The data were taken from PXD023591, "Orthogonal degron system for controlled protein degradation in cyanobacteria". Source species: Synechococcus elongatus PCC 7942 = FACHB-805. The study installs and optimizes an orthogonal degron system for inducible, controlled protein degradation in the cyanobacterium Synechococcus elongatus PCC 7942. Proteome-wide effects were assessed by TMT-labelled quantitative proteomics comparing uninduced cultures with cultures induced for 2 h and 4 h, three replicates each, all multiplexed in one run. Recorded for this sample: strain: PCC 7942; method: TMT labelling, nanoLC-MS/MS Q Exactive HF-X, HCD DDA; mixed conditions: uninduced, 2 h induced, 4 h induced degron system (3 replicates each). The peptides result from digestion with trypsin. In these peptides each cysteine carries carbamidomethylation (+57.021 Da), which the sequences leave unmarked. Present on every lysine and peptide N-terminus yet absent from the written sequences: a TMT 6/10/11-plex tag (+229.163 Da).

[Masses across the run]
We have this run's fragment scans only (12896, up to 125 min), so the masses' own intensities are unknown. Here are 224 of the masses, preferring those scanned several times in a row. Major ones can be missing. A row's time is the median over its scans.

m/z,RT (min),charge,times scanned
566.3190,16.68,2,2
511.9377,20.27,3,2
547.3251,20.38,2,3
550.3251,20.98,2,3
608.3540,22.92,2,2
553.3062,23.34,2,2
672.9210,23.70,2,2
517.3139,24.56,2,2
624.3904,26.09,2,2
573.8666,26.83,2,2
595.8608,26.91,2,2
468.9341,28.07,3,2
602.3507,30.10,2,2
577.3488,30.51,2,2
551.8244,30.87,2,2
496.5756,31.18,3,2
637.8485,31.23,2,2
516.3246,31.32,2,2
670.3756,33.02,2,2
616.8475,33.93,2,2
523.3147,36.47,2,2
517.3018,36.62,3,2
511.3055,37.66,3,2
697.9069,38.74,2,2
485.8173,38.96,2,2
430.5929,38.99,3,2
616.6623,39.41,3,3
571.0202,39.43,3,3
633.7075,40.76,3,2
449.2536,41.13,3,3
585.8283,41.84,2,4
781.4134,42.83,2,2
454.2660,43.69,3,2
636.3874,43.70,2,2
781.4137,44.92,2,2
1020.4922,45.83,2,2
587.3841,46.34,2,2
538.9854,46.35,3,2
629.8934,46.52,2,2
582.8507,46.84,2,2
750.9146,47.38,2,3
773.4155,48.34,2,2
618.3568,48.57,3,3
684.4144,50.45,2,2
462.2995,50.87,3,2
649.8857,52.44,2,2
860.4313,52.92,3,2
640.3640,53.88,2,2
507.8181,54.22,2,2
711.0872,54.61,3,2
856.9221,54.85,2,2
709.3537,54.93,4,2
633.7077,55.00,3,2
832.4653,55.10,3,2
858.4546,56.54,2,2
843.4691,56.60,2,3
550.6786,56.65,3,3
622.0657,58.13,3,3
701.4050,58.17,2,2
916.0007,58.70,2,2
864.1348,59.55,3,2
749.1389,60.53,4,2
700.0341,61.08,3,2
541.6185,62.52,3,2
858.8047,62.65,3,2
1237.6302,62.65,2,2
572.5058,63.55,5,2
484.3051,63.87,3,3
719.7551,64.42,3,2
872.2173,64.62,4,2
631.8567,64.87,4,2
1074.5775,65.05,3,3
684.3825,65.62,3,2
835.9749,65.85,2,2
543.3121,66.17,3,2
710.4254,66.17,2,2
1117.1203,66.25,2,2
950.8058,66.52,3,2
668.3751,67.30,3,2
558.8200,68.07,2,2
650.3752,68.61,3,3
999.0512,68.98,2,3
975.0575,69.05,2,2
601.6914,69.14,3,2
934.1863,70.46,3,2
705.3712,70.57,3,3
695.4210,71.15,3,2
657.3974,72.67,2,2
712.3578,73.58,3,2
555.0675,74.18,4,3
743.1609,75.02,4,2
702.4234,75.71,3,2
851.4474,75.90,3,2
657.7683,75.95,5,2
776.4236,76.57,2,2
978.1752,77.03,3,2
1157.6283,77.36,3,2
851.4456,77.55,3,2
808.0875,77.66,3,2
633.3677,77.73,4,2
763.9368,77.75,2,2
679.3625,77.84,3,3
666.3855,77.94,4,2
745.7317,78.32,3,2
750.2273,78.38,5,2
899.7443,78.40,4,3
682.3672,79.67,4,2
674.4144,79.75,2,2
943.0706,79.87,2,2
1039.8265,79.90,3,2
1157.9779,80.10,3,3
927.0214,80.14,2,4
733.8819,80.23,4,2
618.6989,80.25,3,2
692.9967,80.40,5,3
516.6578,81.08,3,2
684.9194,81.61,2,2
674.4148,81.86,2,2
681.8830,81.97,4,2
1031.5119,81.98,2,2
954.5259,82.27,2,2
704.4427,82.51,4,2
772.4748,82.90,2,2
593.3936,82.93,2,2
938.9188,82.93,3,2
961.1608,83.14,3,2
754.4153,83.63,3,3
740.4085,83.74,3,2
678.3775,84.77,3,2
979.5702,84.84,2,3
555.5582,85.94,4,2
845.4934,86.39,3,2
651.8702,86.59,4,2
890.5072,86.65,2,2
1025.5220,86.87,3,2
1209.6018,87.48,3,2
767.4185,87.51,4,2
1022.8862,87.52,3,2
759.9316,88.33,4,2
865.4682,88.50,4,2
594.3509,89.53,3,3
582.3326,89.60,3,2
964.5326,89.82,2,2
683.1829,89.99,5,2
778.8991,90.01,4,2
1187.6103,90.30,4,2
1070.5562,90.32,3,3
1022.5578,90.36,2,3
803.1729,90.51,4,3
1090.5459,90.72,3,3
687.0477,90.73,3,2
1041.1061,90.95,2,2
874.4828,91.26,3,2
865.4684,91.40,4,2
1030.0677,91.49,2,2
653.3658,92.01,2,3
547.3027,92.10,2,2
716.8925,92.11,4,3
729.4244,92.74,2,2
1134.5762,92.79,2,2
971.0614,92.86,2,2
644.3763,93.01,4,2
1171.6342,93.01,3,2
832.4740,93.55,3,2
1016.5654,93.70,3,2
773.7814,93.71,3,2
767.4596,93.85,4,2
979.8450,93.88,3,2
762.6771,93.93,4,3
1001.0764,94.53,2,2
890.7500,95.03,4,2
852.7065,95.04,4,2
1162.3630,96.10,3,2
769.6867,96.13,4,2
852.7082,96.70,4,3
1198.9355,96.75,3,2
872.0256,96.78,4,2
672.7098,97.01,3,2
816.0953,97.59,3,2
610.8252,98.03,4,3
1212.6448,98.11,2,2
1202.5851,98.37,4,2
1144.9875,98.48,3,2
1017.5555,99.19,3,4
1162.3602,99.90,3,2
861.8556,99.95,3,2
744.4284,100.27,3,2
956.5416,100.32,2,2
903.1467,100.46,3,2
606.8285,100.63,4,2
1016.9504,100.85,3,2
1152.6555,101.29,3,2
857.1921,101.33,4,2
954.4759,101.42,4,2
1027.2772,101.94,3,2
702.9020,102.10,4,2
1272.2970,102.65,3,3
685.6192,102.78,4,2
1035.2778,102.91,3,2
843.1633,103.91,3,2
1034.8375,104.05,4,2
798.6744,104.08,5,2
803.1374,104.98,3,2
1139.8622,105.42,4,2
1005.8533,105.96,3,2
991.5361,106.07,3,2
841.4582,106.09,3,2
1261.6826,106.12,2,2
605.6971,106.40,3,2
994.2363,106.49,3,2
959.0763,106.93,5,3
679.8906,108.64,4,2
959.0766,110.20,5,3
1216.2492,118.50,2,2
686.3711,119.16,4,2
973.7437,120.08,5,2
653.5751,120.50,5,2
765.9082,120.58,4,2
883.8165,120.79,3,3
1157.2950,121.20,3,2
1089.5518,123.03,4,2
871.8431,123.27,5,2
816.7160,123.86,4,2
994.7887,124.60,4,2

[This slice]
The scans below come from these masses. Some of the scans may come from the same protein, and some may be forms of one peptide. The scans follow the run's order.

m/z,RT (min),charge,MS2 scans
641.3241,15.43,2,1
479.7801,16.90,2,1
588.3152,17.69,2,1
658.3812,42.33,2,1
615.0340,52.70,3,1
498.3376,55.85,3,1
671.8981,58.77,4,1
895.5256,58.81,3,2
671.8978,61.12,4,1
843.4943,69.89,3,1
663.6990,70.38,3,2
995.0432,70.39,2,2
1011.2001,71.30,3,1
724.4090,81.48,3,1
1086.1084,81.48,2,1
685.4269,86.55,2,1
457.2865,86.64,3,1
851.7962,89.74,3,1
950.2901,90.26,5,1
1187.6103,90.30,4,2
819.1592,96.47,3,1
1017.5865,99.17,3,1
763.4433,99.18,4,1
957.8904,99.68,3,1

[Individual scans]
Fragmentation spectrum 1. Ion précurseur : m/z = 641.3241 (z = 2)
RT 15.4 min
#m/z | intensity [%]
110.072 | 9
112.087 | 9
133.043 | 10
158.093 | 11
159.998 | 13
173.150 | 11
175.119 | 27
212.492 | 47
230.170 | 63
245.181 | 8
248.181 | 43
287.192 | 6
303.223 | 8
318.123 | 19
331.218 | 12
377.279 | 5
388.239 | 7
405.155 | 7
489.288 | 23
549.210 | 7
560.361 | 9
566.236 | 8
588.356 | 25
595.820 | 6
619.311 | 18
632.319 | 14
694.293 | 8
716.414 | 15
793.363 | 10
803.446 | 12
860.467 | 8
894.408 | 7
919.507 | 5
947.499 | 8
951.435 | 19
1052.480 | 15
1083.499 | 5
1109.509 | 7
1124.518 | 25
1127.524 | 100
Candidates:
1. TGTVQSGSCR (prob. 0.99)
Protein: Pilin-like protein (Synpcc7942_2479, Q31KB0)
Identified fragments: 112.087: imm. R-NH3, 133.043: imm. C(cam), 158.093: y1-NH3, 175.119: y1, 230.170: tag ion, 303.223: a1, 318.123: y2-NH3, 331.218: b1, 388.239: b2, 405.155: y3-NH3, 489.288: b3, 549.210: y5-NH3, 560.361: a4, 566.236: y5, 588.356: b4, 632.319: precursor-H2O++, 694.293: y6, 716.414: b5, 793.363: y7, 803.446: b6, 860.467: b7, 894.408: y8, 919.507: a8, 947.499: b8, 951.435: y9

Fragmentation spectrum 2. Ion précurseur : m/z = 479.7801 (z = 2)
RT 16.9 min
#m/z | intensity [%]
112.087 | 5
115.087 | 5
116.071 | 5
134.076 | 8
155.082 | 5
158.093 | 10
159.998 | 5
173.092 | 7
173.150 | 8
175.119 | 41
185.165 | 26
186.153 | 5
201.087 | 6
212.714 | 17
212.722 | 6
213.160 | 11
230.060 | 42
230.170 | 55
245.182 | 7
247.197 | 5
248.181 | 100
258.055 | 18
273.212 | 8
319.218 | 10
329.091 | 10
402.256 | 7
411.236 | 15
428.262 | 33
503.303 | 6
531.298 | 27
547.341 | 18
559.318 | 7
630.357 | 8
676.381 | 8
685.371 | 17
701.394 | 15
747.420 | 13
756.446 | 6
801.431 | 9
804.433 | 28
Candidates:
1. ATEPGVR (prob. 0.98)
Protein: Glutamyl-tRNA reductase (hemA, Q31QY3)
Identified fragments: 112.087: imm. R-NH3, 158.093: y1-NH3, 175.119: y1, 230.170: tag ion, 273.212: a1, 402.256: b2, 411.236: y4-NH3, 428.262: y4, 503.303: a3, 531.298: b3, 685.371: b5

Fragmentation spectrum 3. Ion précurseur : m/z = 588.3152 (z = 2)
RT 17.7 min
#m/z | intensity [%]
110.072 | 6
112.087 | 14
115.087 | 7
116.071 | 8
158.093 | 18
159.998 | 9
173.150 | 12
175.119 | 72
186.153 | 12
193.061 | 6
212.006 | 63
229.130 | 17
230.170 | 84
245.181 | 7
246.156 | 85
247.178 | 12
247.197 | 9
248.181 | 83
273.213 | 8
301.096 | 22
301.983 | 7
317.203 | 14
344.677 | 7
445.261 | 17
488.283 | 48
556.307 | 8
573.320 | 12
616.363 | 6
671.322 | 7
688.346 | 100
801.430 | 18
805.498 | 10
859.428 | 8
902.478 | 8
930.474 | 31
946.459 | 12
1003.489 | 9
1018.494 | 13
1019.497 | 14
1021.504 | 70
Candidates:
1. SQQDIEAR (prob. 0.99)
Protein: Glutamyl-tRNA reductase (hemA, Q31QY3)
Identified fragments: 112.087: imm. R-NH3, 158.093: y1-NH3, 175.119: y1, 229.130: y2-NH3, 230.170: tag ion, 246.156: y2, 317.203: b1, 445.261: b2, 488.283: y4, 573.320: b3, 671.322: b4-NH3, 688.346: b4, 801.430: b5, 859.428: y7, 902.478: a6, 930.474: b6

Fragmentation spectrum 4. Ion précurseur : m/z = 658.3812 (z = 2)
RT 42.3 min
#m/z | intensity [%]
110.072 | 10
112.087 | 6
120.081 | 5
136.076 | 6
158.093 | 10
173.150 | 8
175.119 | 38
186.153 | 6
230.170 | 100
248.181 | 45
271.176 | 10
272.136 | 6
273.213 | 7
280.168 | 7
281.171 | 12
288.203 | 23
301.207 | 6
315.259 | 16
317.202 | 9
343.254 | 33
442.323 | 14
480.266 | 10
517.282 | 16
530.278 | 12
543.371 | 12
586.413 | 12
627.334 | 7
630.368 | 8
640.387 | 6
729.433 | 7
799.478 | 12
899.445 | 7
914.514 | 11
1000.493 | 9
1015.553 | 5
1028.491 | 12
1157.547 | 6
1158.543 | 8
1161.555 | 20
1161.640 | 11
Candidates:
1. ATDLVAGGINR (prob. 0.99)
Protein: Pilin-like protein (Synpcc7942_2479, Q31KB0)
Identified fragments: 112.087: imm. R-NH3, 158.093: y1-NH3, 175.119: y1, 230.170: tag ion, 272.136: y2-NH3, 273.213: a1, 301.207: b1, 517.282: b3, 630.368: b4, 729.433: b5, 799.478: y8, 914.514: b8, 1015.553: y10

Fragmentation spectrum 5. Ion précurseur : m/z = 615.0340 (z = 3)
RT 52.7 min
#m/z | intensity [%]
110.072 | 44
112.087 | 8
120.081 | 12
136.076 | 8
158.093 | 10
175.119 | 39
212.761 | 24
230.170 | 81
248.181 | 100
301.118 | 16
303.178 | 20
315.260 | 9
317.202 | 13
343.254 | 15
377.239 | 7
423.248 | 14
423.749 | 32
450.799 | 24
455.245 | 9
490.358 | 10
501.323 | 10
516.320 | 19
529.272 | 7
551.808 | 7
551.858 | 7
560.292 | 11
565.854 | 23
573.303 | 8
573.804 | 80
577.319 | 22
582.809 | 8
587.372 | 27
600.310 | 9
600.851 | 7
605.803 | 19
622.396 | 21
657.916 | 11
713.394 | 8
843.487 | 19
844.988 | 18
Candidates:
1. AKLEMVLAPEQR (prob. 0.99)
Protein: Glutamyl-tRNA reductase (hemA, Q31QY3)
Identified fragments: 112.087: imm. R-NH3, 158.093: y1-NH3, 175.119: y1, 230.170: tag ion, 303.178: y2, 450.799: b4++, 516.320: b5++, 529.272: y4, 565.854: b6++, 600.310: y5, 622.396: b7++, 657.916: b8++, 713.394: y6

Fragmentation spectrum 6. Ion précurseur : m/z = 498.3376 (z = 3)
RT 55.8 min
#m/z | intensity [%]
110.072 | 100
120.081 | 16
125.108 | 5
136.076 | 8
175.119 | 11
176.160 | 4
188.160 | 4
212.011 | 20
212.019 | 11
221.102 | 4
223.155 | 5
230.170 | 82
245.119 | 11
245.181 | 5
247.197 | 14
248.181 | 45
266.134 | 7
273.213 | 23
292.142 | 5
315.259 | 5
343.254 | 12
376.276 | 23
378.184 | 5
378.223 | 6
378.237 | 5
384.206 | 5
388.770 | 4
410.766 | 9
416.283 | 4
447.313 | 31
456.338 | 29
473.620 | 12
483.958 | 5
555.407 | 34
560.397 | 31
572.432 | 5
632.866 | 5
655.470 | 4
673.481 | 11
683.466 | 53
Candidates:
1. LLVQHLIAK (prob. 0.99)
Protein: Glutamyl-tRNA reductase (hemA, Q31QY3)
Identified fragments: 110.072: imm. H, 230.170: tag ion, 315.259: a1, 343.254: b1, 376.276: y1, 410.766: b5++, 447.313: y2, 456.338: b2, 555.407: b3, 560.397: y3, 655.470: y4-H2O, 673.481: y4, 683.466: b4

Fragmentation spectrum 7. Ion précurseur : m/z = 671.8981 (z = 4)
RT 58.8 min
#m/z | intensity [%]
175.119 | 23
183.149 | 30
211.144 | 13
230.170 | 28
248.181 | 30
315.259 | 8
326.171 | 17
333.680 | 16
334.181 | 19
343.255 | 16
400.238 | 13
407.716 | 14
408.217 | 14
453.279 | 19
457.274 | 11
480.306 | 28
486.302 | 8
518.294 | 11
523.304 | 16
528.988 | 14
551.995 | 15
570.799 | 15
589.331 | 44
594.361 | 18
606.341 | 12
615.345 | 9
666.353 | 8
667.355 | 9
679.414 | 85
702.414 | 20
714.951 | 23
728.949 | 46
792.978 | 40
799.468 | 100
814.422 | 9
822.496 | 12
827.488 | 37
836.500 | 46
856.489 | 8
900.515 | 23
Candidates:
1. RKTDVELGVQSLTPIATIER (prob. 0.99)
Protein: SqdB (sqdB, Q54734)
Identified fragments: 175.119: y1, 183.149: internal PI-CO, 211.144: internal PI, 230.170: tag ion, 400.238: y7++, 453.279: b8+++, 480.306: b4++, 486.302: b9+++, 518.294: y4, 528.988: b10+++, 589.331: y5, 594.361: b6++, 606.341: y11-NH3++, 679.414: b8++, 702.414: y6, 728.949: b9++, 792.978: b10++, 799.468: y7, 827.488: b11-H2O++, 836.500: b11++, 900.515: y8

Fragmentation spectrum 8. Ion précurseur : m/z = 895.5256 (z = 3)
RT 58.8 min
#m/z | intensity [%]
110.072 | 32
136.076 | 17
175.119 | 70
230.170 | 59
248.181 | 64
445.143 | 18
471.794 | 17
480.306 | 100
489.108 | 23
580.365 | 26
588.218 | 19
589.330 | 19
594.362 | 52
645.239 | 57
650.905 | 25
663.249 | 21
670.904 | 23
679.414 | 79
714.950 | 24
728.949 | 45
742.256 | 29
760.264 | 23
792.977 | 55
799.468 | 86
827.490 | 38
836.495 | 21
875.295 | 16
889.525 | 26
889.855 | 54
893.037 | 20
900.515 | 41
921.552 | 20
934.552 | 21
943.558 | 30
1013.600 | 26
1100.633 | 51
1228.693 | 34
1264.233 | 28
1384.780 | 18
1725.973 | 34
The same neutral mass as scan 7, in a different charge state and at about the same time. Recurring here: that scan's b8++, b9++, b10++, b11++, y1, y5, y7 and y8.
Candidates:
1. RKTDVELGVQSLTPIATIER (prob. 0.99)
Protein: SqdB (sqdB, Q54734)
Identified fragments: 175.119: y1, 230.170: tag ion, 471.794: b4-NH3++, 480.306: b4++, 589.330: y5, 594.362: b6++, 650.905: b7++, 670.904: b8-NH3++, 679.414: b8++, 728.949: b9++, 792.977: b10++, 799.468: y7, 827.490: b11-H2O++, 836.495: b11++, 889.525: precursor-H2O+++, 889.855: precursor-NH3+++, 893.037: b12++, 900.515: y8, 934.552: b13-H2O++, 943.558: b13++, 1013.600: y9, 1100.633: y10, 1228.693: y11, 1384.780: y13, 1725.973: y16

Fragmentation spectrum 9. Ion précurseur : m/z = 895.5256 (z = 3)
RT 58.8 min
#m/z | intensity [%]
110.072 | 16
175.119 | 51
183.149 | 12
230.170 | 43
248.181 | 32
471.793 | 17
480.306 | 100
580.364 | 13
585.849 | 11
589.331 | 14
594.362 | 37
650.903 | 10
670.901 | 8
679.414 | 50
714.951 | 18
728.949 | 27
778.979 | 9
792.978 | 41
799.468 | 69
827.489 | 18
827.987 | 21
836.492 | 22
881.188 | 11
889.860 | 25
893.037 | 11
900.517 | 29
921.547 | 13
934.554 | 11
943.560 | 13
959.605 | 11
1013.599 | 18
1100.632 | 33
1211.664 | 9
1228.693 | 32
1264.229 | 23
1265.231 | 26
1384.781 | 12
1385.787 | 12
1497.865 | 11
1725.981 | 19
The same precursor as scan 8 and at about the same time. Recurring here: that scan's y5, y7, y8, y9, y10, y11, y13 and y16.
Candidates:
1. RKTDVELGVQSLTPIATIER (prob. 0.99)
Protein: SqdB (sqdB, Q54734)
Identified fragments: 175.119: y1, 230.170: tag ion, 471.793: b4-NH3++, 480.306: b4++, 585.849: b6-NH3++, 589.331: y5, 594.362: b6++, 650.903: b7++, 670.901: b8-NH3++, 679.414: b8++, 728.949: b9++, 792.978: b10++, 799.468: y7, 827.489: b11-H2O++, 827.987: b11-NH3++, 836.492: b11++, 889.860: precursor-NH3+++, 893.037: b12++, 900.517: y8, 934.554: b13-H2O++, 943.560: b13++, 959.605: b4, 1013.599: y9, 1100.632: y10, 1211.664: y11-NH3, 1228.693: y11, 1384.781: y13, 1385.787: y13 isotope, 1497.865: y14, 1725.981: y16

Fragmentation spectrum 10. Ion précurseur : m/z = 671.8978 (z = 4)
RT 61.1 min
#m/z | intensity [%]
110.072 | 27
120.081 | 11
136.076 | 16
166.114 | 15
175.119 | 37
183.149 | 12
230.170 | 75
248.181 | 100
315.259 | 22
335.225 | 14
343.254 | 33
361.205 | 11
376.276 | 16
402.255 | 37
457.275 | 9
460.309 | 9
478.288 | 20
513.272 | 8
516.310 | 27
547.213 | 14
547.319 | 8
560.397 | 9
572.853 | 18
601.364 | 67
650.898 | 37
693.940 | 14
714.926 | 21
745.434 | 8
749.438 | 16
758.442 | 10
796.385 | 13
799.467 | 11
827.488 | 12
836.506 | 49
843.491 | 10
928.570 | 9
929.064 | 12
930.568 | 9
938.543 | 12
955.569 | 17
Candidates:
1. KTDVELGVQSLTPIATIERR (prob. 0.99)
Protein: SqdB (sqdB, Q54734)
Identified fragments: 166.114: y2++, 175.119: y1, 230.170: tag ion, 402.255: b3++, 478.288: y8++, 516.310: b5++, 572.853: b6++, 601.364: b7++, 650.898: b8++, 714.926: b9++, 745.434: y6, 749.438: b10-H2O++, 758.442: b10++, 827.488: y15++, 938.543: y8-NH3, 955.569: y8

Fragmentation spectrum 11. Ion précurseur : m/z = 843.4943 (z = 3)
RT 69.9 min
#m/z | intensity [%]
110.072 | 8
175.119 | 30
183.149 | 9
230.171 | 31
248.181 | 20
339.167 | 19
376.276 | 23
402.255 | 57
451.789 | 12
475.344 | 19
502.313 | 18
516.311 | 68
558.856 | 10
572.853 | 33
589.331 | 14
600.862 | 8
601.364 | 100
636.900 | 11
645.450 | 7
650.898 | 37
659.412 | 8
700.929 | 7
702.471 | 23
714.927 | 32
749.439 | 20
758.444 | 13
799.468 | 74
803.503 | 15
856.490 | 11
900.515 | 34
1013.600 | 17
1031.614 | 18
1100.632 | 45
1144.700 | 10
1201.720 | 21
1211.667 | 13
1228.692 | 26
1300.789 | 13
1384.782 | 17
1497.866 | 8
Relative to scan 8, the neutral mass is about 156.09 Da lighter. The peaks in common include that scan's y1, y5, y7, y8, y9, y10, y11 and y13. Shifted by that mass, divided by the ion's charge: that scan's b4++ to 402.255 (b3++ here), b6++ to 516.311 (b5++ here), b7++ to 572.853 (b6++ here), b8++ to 601.364 (b7++ here), b9++ to 650.898 (b8++ here).
Candidates:
1. KTDVELGVQSLTPIATIER (prob. 0.99)
Protein: SqdB (sqdB, Q54734)
Identified fragments: 175.119: y1, 230.171: tag ion, 402.255: b3++, 451.789: b4++, 516.311: b5++, 572.853: b6++, 589.331: y5, 601.364: b7++, 650.898: b8++, 714.927: b9++, 749.439: y14++, 758.444: b10++, 799.468: y7, 803.503: b3, 900.515: y8, 1013.600: y9, 1031.614: b5, 1100.632: y10, 1144.700: b6, 1201.720: b7, 1211.667: y11-NH3, 1228.692: y11, 1300.789: b8, 1384.782: y13, 1497.866: y14

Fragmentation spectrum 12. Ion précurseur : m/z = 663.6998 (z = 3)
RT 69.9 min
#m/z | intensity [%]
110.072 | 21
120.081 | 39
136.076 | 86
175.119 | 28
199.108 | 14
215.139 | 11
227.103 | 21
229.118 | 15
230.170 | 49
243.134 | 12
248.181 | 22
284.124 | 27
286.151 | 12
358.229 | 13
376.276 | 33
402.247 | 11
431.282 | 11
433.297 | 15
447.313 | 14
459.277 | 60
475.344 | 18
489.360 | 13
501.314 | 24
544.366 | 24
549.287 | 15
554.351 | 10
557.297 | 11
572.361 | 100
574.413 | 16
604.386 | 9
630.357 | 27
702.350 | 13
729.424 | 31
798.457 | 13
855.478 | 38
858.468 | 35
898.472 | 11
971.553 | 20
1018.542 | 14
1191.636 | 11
Candidates:
1. GATIPEGYLEVEVVQR (prob. 0.99)
Protein: SqdB (sqdB, Q54734)
Identified fragments: 136.076: imm. Y, 175.119: y1, 199.108: internal PE-CO, 215.139: internal TI, 227.103: internal PE, 229.118: internal EV, 230.170: tag ion, 243.134: internal LE, 284.124: internal PEG, 286.151: y2-NH3, 358.229: b2, 402.247: y3, 431.282: a3, 459.277: b3, 501.314: y4, 544.366: a4, 554.351: b4-H2O, 572.361: b4, 630.357: y5, 729.424: y6, 798.457: b6, 855.478: b7, 858.468: y7, 971.553: y8, 1018.542: b8, 1191.636: y10

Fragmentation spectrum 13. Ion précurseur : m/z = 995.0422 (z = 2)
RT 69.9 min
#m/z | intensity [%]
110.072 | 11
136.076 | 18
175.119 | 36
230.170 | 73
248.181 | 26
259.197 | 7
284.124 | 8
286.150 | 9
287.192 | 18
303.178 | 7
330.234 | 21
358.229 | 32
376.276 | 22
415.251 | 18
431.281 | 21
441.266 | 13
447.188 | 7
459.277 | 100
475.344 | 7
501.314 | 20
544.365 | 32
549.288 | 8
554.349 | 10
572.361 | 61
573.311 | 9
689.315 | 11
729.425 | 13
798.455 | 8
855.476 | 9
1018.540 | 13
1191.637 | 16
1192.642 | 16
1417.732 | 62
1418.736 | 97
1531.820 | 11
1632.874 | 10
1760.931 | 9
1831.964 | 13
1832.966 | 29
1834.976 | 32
Same neutral mass as scan 12, at another charge and at about the same time. Shared peaks include scan 12's b4, b6, b7, b8, y1, y4, y6 and y10.
Candidates:
1. GATIPEGYLEVEVVQR (prob. 0.99)
Protein: SqdB (sqdB, Q54734)
Identified fragments: 136.076: imm. Y, 175.119: y1, 230.170: tag ion, 259.197: a1, 284.124: internal PEG, 286.150: y2-NH3, 287.192: b1, 303.178: y2, 330.234: a2, 358.229: b2, 431.281: a3, 441.266: b3-H2O, 447.188: internal PEGY, 459.277: b3, 501.314: y4, 544.365: a4, 554.349: b4-H2O, 572.361: b4, 689.315: internal PEGYLE, 729.425: y6, 798.455: b6, 855.476: b7, 1018.540: b8, 1191.637: y10, 1192.642: y10 isotope, 1417.732: y12, 1418.736: y12 isotope

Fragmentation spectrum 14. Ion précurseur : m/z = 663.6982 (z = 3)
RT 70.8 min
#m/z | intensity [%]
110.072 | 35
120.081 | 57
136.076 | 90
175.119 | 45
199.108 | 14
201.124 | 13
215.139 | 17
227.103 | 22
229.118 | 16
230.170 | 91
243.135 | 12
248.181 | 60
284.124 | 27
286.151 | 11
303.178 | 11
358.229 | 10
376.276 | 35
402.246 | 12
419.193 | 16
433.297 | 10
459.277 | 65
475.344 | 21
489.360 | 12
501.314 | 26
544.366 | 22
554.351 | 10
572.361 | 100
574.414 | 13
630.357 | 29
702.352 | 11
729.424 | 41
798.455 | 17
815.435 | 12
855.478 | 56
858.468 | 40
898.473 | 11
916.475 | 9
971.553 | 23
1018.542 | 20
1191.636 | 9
Same neutral mass as scan 13, at another charge. The peaks in common include that scan's b6, b7, b8, y1, y2, y4, y6 and y10.
Candidates:
1. GATIPEGYLEVEVVQR (prob. 0.99)
Protein: SqdB (sqdB, Q54734)
Identified fragments: 136.076: imm. Y, 175.119: y1, 199.108: internal PE-CO, 201.124: internal EV-CO, 215.139: internal TI, 227.103: internal PE, 229.118: internal EV, 230.170: tag ion, 243.135: internal LE, 284.124: internal PEG, 286.151: y2-NH3, 303.178: y2, 358.229: b2, 402.246: y3, 459.277: b3, 501.314: y4, 544.366: a4, 554.351: b4-H2O, 572.361: b4, 630.357: y5, 729.424: y6, 798.455: b6, 855.478: b7, 858.468: y7, 971.553: y8, 1018.542: b8, 1191.636: y10

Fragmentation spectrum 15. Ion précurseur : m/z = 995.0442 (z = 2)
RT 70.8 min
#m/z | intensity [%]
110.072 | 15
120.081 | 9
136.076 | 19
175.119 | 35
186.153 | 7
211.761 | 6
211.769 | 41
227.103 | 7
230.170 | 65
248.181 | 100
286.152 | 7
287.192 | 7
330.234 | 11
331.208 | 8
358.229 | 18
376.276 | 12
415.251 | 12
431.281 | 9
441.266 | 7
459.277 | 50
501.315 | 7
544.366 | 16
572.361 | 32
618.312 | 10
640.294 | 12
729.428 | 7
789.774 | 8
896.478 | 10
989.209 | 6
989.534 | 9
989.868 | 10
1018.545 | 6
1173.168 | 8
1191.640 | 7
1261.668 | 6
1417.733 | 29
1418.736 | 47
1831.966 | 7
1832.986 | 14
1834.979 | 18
Same neutral mass as scan 14, at another charge and at about the same time. Recurring here: that scan's b2, b3, b4, b8, y1, y4, y6 and y10.
Candidates:
1. GATIPEGYLEVEVVQR (prob. 0.99)
Protein: SqdB (sqdB, Q54734)
Identified fragments: 136.076: imm. Y, 175.119: y1, 230.170: tag ion, 286.152: y2-NH3, 287.192: b1, 330.234: a2, 358.229: b2, 431.281: a3, 441.266: b3-H2O, 459.277: b3, 501.315: y4, 544.366: a4, 572.361: b4, 729.428: y6, 1018.545: b8, 1191.640: y10, 1417.733: y12, 1418.736: y12 isotope

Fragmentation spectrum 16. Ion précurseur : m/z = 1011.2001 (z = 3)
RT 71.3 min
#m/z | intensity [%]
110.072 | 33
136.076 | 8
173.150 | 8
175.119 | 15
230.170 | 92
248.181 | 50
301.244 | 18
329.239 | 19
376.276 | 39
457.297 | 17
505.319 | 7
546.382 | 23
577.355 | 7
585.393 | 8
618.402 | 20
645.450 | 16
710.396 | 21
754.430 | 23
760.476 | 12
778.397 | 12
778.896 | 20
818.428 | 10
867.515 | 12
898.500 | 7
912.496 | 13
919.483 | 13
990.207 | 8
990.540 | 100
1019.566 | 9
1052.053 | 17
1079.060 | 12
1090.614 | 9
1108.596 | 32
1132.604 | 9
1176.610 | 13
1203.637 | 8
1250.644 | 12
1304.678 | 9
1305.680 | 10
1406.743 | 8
Candidates:
1. FTVNNNVNATHNLLCACVDVGLK (prob. 0.99)
Protein: SqdB (sqdB, Q54734)
Identified fragments: 110.072: imm. H, 230.170: tag ion, 376.276: y1, 546.382: y3, 577.355: b3, 645.450: y4, 760.476: y5, 778.397: b12++, 778.896: b12++ isotope, 919.483: b6, 1090.614: y8, 1132.604: b8, 1203.637: b9, 1250.644: y9, 1304.678: b10, 1305.680: b10 isotope

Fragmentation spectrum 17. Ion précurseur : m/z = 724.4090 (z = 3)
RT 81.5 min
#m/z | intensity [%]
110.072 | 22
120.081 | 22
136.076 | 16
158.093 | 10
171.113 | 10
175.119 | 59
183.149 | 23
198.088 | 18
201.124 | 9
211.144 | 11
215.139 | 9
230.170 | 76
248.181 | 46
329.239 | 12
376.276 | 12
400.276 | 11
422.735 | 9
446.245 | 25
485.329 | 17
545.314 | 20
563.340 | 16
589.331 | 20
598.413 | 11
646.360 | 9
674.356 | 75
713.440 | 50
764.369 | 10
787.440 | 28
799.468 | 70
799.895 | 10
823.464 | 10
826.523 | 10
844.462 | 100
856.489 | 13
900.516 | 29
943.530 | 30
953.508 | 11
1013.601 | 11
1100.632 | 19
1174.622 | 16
Against scan 11, this peptide measures about 357.26 Da lighter. Recurring here: that scan's y1, y5, y7, y8, y9 and y10. Moved by the same mass: that scan's b3 to 446.245 (b2 here), b5 to 674.356 (b4 here), b6 to 787.440 (b5 here), b7 to 844.462 (b6 here), b8 to 943.530 (b7 here).
Candidates:
1. TDVELGVQSLTPIATIER (prob. 0.99)
Protein: SqdB (sqdB, Q54734)
Identified fragments: 158.093: y1-NH3, 171.113: internal LG, 175.119: y1, 183.149: internal PI-CO, 201.124: internal SL, 211.144: internal PI, 215.139: internal LT, 230.170: tag ion, 446.245: b2, 545.314: b3, 589.331: y5, 646.360: a4, 674.356: b4, 787.440: b5, 799.468: y7, 844.462: b6, 900.516: y8, 943.530: b7, 1013.601: y9, 1100.632: y10
Looks chimeric with: VVGIDLGTTNSCVAVMEGGKPTVIANAEGFR, charge 5, m/z 724.99; its peaks: 485.329: b3, 598.413: b4, 713.440: b5, 764.369: y7, 826.523: b6, 1174.622: y11

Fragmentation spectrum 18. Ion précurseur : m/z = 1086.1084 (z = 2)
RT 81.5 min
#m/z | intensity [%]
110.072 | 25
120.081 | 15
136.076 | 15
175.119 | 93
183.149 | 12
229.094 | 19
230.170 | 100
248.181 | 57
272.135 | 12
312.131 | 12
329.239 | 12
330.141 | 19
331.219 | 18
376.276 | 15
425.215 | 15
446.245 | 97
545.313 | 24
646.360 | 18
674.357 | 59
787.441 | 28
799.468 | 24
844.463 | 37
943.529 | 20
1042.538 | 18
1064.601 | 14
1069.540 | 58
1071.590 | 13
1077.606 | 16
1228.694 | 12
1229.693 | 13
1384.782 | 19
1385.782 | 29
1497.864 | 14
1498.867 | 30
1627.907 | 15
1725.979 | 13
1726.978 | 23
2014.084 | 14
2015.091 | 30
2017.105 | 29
Same neutral mass as scan 17, in a different charge state and at about the same time. Shared peaks include that scan's b2, b3, b4, b5, b6, b7, y1 and y7.
Candidates:
1. TDVELGVQSLTPIATIER (prob. 0.99)
Protein: SqdB (sqdB, Q54734)
Identified fragments: 175.119: y1, 230.170: tag ion, 331.219: b1, 446.245: b2, 545.313: b3, 646.360: a4, 674.357: b4, 787.441: b5, 799.468: y7, 844.463: b6, 943.529: b7, 1071.590: b8, 1077.606: precursor-NH3++, 1228.694: y11, 1229.693: y11 isotope, 1384.782: y13, 1385.782: y13 isotope, 1497.864: y14, 1725.979: y16, 1726.978: y16 isotope

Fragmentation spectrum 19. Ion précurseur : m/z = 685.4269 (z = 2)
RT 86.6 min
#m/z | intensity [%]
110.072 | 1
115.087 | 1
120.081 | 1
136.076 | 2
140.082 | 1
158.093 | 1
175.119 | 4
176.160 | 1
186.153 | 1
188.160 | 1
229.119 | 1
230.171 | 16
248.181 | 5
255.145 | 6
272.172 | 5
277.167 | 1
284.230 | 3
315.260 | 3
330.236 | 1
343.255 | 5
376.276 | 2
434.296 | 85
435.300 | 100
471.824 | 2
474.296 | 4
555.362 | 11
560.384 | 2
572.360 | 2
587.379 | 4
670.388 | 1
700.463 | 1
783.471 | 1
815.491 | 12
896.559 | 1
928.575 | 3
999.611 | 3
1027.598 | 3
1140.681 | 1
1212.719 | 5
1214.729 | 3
Candidates:
1. LMLIDIAVPR (prob. 0.99)
Protein: Glutamyl-tRNA reductase (hemA, Q31QY3)
Identified fragments: 158.093: y1-NH3, 175.119: y1, 230.171: tag ion, 255.145: y2-NH3, 272.172: y2, 315.260: a1, 343.255: b1, 474.296: b2, 555.362: y5, 587.379: b3, 670.388: y6, 700.463: b4, 783.471: y7, 815.491: b5, 896.559: y8, 928.575: b6, 999.611: b7, 1027.598: y9

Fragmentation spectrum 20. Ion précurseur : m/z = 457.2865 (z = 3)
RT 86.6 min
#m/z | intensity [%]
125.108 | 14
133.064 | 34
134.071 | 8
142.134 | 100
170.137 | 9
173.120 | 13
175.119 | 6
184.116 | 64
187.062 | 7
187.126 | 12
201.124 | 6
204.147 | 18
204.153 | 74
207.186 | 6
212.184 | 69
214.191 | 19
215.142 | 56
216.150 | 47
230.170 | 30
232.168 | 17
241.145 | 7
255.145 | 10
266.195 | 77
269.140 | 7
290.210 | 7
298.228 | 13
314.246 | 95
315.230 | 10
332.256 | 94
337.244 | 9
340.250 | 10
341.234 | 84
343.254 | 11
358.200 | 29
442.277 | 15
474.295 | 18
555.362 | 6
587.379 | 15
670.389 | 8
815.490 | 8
The same neutral mass as scan 19, at another charge and at about the same time. Recurring here: that scan's b1, b2, b3, b5, y1, y5 and y6.
Candidates:
1. LMLIDIAVPR (prob. 0.90)
Protein: Glutamyl-tRNA reductase (hemA, Q31QY3)
Identified fragments: 175.119: y1, 230.170: tag ion, 255.145: y2-NH3, 343.254: b1, 442.277: y4, 474.295: b2, 555.362: y5, 587.379: b3, 670.389: y6, 815.490: b5

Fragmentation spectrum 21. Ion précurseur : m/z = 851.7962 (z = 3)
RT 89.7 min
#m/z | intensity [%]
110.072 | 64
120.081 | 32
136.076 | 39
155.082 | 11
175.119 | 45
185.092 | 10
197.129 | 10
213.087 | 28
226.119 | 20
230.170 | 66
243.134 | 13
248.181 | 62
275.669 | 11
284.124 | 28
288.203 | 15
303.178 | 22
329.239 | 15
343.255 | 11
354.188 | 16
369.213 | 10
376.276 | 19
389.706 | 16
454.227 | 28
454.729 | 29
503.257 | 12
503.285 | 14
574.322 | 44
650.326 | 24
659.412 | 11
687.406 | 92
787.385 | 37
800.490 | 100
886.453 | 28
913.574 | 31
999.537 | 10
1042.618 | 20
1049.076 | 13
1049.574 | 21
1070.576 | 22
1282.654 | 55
Candidates:
1. LCALLLETQPDAIVHFAEQR (prob. 0.99)
Protein: SqdB (sqdB, Q54734)
Identified fragments: 110.072: imm. H, 120.081: imm. F, 175.119: y1, 185.092: internal PD-CO, 213.087: internal PD, 226.119: internal QP, 230.170: tag ion, 243.134: internal LE, 284.124: internal PDA, 303.178: y2, 343.255: b1, 503.257: y4, 503.285: b2, 574.322: b3, 650.326: y5, 659.412: a4, 687.406: b4, 787.385: y6, 800.490: b5, 886.453: y7, 913.574: b6, 999.537: y8, 1042.618: b7, 1070.576: y9, 1282.654: y11

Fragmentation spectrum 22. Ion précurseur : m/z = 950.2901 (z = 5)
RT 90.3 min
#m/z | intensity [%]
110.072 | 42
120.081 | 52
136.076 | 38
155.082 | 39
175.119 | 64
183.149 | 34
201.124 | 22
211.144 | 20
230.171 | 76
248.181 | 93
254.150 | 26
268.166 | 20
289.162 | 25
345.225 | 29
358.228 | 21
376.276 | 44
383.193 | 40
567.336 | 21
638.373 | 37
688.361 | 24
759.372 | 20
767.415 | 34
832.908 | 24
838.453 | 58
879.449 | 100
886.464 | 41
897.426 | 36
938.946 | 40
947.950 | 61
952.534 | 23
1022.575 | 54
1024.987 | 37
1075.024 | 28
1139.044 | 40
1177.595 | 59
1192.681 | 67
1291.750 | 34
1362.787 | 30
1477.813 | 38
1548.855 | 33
Candidates:
1. QWGSPTPGHPENFETPGVEVTTGPLGQGIANAVGLALAEAHLAAR (prob. 0.90)
Identified fragments: 110.072: imm. H, 120.081: imm. F, 155.082: internal PG, 175.119: y1, 183.149: internal PL-CO, 201.124: internal VT, 211.144: internal PL, 230.171: tag ion, 254.150: internal PGV, 268.166: internal GPL, 358.228: b1, 383.193: internal SPTP, 567.336: y5, 638.373: y6, 688.361: b4, 759.372: b12++, 767.415: y7, 832.908: b13++, 838.453: y8, 886.464: b6, 897.426: b14++, 938.946: b15-H2O++, 947.950: b15++, 1022.575: y10, 1024.987: b17++, 1139.044: b19++, 1177.595: b9, 1192.681: y12, 1291.750: y13, 1362.787: y14, 1477.813: y31++

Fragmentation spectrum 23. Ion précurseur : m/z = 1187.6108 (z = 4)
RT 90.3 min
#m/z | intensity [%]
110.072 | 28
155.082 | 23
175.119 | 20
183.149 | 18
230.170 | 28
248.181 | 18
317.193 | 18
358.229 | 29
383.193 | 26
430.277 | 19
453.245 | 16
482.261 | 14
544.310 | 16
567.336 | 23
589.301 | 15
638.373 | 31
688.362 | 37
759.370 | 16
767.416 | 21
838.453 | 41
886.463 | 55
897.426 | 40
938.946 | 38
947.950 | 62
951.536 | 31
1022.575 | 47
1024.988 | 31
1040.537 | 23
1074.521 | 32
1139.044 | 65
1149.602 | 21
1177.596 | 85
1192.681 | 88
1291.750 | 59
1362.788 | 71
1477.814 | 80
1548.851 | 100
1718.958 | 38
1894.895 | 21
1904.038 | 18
Same neutral mass as scan 22, at another charge and at about the same time. The peaks in common include scan 22's y6, y7, y8, y10, y12, y13, y14 and y31++.
Candidates:
1. QWGSPTPGHPENFETPGVEVTTGPLGQGIANAVGLALAEAHLAAR (prob. 0.90)
Identified fragments: 110.072: imm. H, 155.082: internal PG, 175.119: y1, 230.170: tag ion, 317.193: y3, 358.229: b1, 383.193: internal SPTP, 430.277: y4, 453.245: internal PLGQG, 482.261: internal PGVEV, 544.310: b2, 567.336: y5, 589.301: b9++, 638.373: y6, 688.362: b4, 759.370: b12++, 767.416: y7, 838.453: y8, 886.463: b6, 897.426: b14++, 938.946: b15-H2O++, 947.950: b15++, 951.536: y9, 1022.575: y10, 1024.988: b17++, 1040.537: b8, 1074.521: b18++, 1139.044: b19++, 1149.602: a9, 1177.596: b9, 1192.681: y12, 1291.750: y13, 1362.788: y14, 1477.814: y31++, 1894.895: b15

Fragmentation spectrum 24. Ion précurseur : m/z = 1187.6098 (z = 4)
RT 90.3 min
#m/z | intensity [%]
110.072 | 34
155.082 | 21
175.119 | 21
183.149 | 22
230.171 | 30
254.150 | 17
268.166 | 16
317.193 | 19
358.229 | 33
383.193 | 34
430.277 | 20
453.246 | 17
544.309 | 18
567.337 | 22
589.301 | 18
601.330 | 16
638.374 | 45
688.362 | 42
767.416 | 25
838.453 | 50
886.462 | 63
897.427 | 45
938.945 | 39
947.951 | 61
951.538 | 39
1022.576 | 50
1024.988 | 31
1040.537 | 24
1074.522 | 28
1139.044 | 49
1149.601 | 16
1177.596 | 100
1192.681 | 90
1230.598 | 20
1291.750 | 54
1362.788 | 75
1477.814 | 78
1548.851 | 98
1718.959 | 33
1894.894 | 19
The same precursor as scan 23 and at about the same time. Shared peaks include scan 23's y7, y8, y9, y10, y12, y13, y14 and y31++.
Candidates:
1. QWGSPTPGHPENFETPGVEVTTGPLGQGIANAVGLALAEAHLAAR (prob. 0.90)
Identified fragments: 110.072: imm. H, 155.082: internal PG, 175.119: y1, 230.171: tag ion, 254.150: internal PGV, 268.166: internal GPL, 317.193: y3, 358.229: b1, 383.193: internal SPTP, 430.277: y4, 453.246: internal PLGQG, 544.309: b2, 567.337: y5, 589.301: b9++, 601.330: b3, 638.374: y6, 688.362: b4, 767.416: y7, 838.453: y8, 886.462: b6, 897.427: b14++, 938.945: b15-H2O++, 947.951: b15++, 951.538: y9, 1022.576: y10, 1024.988: b17++, 1040.537: b8, 1074.522: b18++, 1139.044: b19++, 1149.601: a9, 1177.596: b9, 1192.681: y12, 1230.598: b21-NH3++, 1291.750: y13, 1362.788: y14, 1477.814: y31++, 1894.894: b15

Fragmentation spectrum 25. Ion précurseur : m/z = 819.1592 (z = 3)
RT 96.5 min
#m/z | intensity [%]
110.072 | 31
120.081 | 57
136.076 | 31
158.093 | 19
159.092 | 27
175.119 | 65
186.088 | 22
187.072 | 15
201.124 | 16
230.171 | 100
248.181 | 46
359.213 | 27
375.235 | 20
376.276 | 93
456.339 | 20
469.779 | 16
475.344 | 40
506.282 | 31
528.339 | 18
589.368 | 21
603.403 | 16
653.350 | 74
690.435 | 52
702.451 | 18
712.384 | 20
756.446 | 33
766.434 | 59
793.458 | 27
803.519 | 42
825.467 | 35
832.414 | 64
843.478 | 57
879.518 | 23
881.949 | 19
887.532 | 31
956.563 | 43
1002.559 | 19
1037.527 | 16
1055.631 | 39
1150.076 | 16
Candidates:
1. VAAGLDSLVLGEGQILSQVK (prob. 0.99)
Protein: Glutamyl-tRNA reductase (hemA, Q31QY3)
Identified fragments: 230.171: tag ion, 376.276: y1, 475.344: y2, 528.339: b4, 603.403: y3, 690.435: y4, 756.446: b6, 803.519: y5, 825.467: b7-H2O, 843.478: b7, 956.563: b8, 1055.631: b9

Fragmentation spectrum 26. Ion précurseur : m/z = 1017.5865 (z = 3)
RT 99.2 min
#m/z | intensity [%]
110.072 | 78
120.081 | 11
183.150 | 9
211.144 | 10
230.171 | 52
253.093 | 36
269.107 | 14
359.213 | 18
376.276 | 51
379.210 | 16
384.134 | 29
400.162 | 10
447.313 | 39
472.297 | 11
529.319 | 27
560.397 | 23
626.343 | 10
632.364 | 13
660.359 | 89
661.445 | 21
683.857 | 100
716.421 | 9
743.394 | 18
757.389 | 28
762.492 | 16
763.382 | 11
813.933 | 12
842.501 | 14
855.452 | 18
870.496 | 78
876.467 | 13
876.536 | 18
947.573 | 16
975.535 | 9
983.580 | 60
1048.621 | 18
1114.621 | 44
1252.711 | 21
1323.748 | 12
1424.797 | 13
Candidates:
1. IVESFGQQLALPLAVMHLQEQLK (prob. 0.60)
Protein: Diguanylate cyclase (GGDEF domain) (Synpcc7942_1298, Q31NP1), if the peptide is right
Identified fragments: 110.072: imm. H, 120.081: imm. F, 230.171: tag ion, 376.276: y1, 1114.621: y18-H2O++
Looks chimeric with: ELGMPIIMHDFLTAGFTANTTLAK, charge 3, m/z 1017.55; its peaks: 447.313: y2, 472.297: b2, 529.319: b3, 560.397: y3, 660.359: b4, 661.445: y4, 762.492: y5, 870.496: b6, 876.536: y6, 947.573: y7, 983.580: b7, 1048.621: y8, 1252.711: y10, 1323.748: y11, 1424.797: y12

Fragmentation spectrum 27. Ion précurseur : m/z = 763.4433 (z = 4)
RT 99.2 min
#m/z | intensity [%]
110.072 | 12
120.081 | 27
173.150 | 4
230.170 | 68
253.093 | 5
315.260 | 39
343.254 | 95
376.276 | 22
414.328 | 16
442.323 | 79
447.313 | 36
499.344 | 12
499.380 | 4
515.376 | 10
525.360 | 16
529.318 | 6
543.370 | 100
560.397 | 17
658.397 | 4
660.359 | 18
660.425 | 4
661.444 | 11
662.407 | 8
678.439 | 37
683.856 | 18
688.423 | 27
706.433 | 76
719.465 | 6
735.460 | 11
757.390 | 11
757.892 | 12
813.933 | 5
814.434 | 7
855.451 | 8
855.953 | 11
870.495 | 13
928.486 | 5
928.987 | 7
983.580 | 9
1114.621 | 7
Candidates:
1. IVESFGQQLALPLAVMHLQEQLK (prob. 0.60)
Protein: Diguanylate cyclase (GGDEF domain) (Synpcc7942_1298, Q31NP1), if the peptide is right
Identified fragments: 110.072: imm. H, 120.081: imm. F, 230.170: tag ion, 315.260: a1, 343.254: b1, 376.276: y1, 414.328: a2, 442.323: b2, 543.370: a3, 658.397: b4
Looks chimeric with: ELGMPIIMHDFLTAGFTANTTLAK, charge 4, m/z 763.42; its peaks: 447.313: y2, 529.318: b3, 560.397: y3, 660.359: b4, 661.444: y4, 870.495: b6, 983.580: b7, 1114.621: b8

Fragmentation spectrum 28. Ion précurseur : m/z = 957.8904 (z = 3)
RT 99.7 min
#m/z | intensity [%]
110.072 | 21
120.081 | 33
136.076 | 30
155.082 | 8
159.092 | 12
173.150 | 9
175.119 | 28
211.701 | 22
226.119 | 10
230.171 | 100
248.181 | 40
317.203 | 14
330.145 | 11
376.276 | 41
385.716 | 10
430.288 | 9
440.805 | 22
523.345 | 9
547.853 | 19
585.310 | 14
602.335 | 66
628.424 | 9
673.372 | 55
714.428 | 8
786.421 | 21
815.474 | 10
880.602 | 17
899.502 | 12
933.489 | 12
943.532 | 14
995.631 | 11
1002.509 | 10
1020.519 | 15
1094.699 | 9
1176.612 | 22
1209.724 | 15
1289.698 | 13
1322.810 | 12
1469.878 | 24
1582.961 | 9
Candidates:
1. SLGDAPYSVGLIFLDVDKFK (prob. 0.99)
Protein: Diguanylate cyclase (GGDEF domain) (Synpcc7942_1298, Q31NP1)
Identified fragments: 120.081: imm. F, 136.076: imm. Y, 230.171: tag ion, 317.203: b1, 376.276: y1, 430.288: b2, 440.805: y3++, 523.345: y2, 547.853: y5++, 602.335: b4, 673.372: b5, 880.602: y3, 933.489: b7, 995.631: y4, 1002.509: b8-H2O, 1020.519: b8, 1094.699: y5, 1176.612: b10, 1209.724: y6, 1289.698: b11, 1322.810: y7, 1469.878: y8, 1582.961: y9

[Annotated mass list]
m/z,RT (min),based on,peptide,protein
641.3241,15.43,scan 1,TGTVQSGSCR,Pilin-like protein (Q31KB0)
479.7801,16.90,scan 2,ATEPGVR,hemA
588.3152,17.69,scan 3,SQQDIEAR,hemA
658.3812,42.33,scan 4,ATDLVAGGINR,Pilin-like protein (Q31KB0)
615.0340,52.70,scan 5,AKLEMVLAPEQR,hemA
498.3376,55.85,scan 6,LLVQHLIAK,hemA
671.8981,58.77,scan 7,RKTDVELGVQSLTPIATIER,sqdB
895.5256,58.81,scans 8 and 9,RKTDVELGVQSLTPIATIER,sqdB
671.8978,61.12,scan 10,KTDVELGVQSLTPIATIERR,sqdB
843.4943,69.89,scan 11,KTDVELGVQSLTPIATIER,sqdB
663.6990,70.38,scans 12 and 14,GATIPEGYLEVEVVQR,sqdB
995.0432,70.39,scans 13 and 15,GATIPEGYLEVEVVQR,sqdB
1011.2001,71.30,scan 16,FTVNNNVNATHNLLCACVDVGLK,sqdB
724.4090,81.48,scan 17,TDVELGVQSLTPIATIER,sqdB
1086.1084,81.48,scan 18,TDVELGVQSLTPIATIER,sqdB
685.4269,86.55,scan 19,LMLIDIAVPR,hemA
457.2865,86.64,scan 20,LMLIDIAVPR,hemA
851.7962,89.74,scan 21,LCALLLETQPDAIVHFAEQR,sqdB
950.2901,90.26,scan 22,QWGSPTPGHPENFETPGVEVTTGPLGQGIANAVGLALAEAHLAAR,-
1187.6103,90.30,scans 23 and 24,QWGSPTPGHPENFETPGVEVTTGPLGQGIANAVGLALAEAHLAAR,-
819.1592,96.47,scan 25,VAAGLDSLVLGEGQILSQVK,hemA
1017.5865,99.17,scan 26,IVESFGQQLALPLAVMHLQEQLK (uncertain),"Diguanylate cyclase (GGDEF domain) (Q31NP1), if the peptide is right"
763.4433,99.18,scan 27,IVESFGQQLALPLAVMHLQEQLK (uncertain),"Diguanylate cyclase (GGDEF domain) (Q31NP1), if the peptide is right"
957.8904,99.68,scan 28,SLGDAPYSVGLIFLDVDKFK,Diguanylate cyclase (GGDEF domain) (Q31NP1)

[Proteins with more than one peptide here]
- Scans 1 and 4: 2 peptides of Pilin-like protein (Synpcc7942_2479, Q31KB0). These scans cover residues 92-102 and 176-185 of its 188 residues.
- Scans 2, 3, 5, 6, 19, 20 and 25: 6 peptides of Glutamyl-tRNA reductase (hemA, Q31QY3). These scans cover residues 61-67, 103-122, 204-212, 272-293 and 410-417 of its 438 residues.
- Scans 7, 8, 9, 10, 11, 12, 13, 14, 15, 16, 17, 18 and 21: 7 peptides of SqdB (sqdB, Q54734). These scans cover residues 36-56, 82-101, 115-137 and 156-171 of its 402 residues.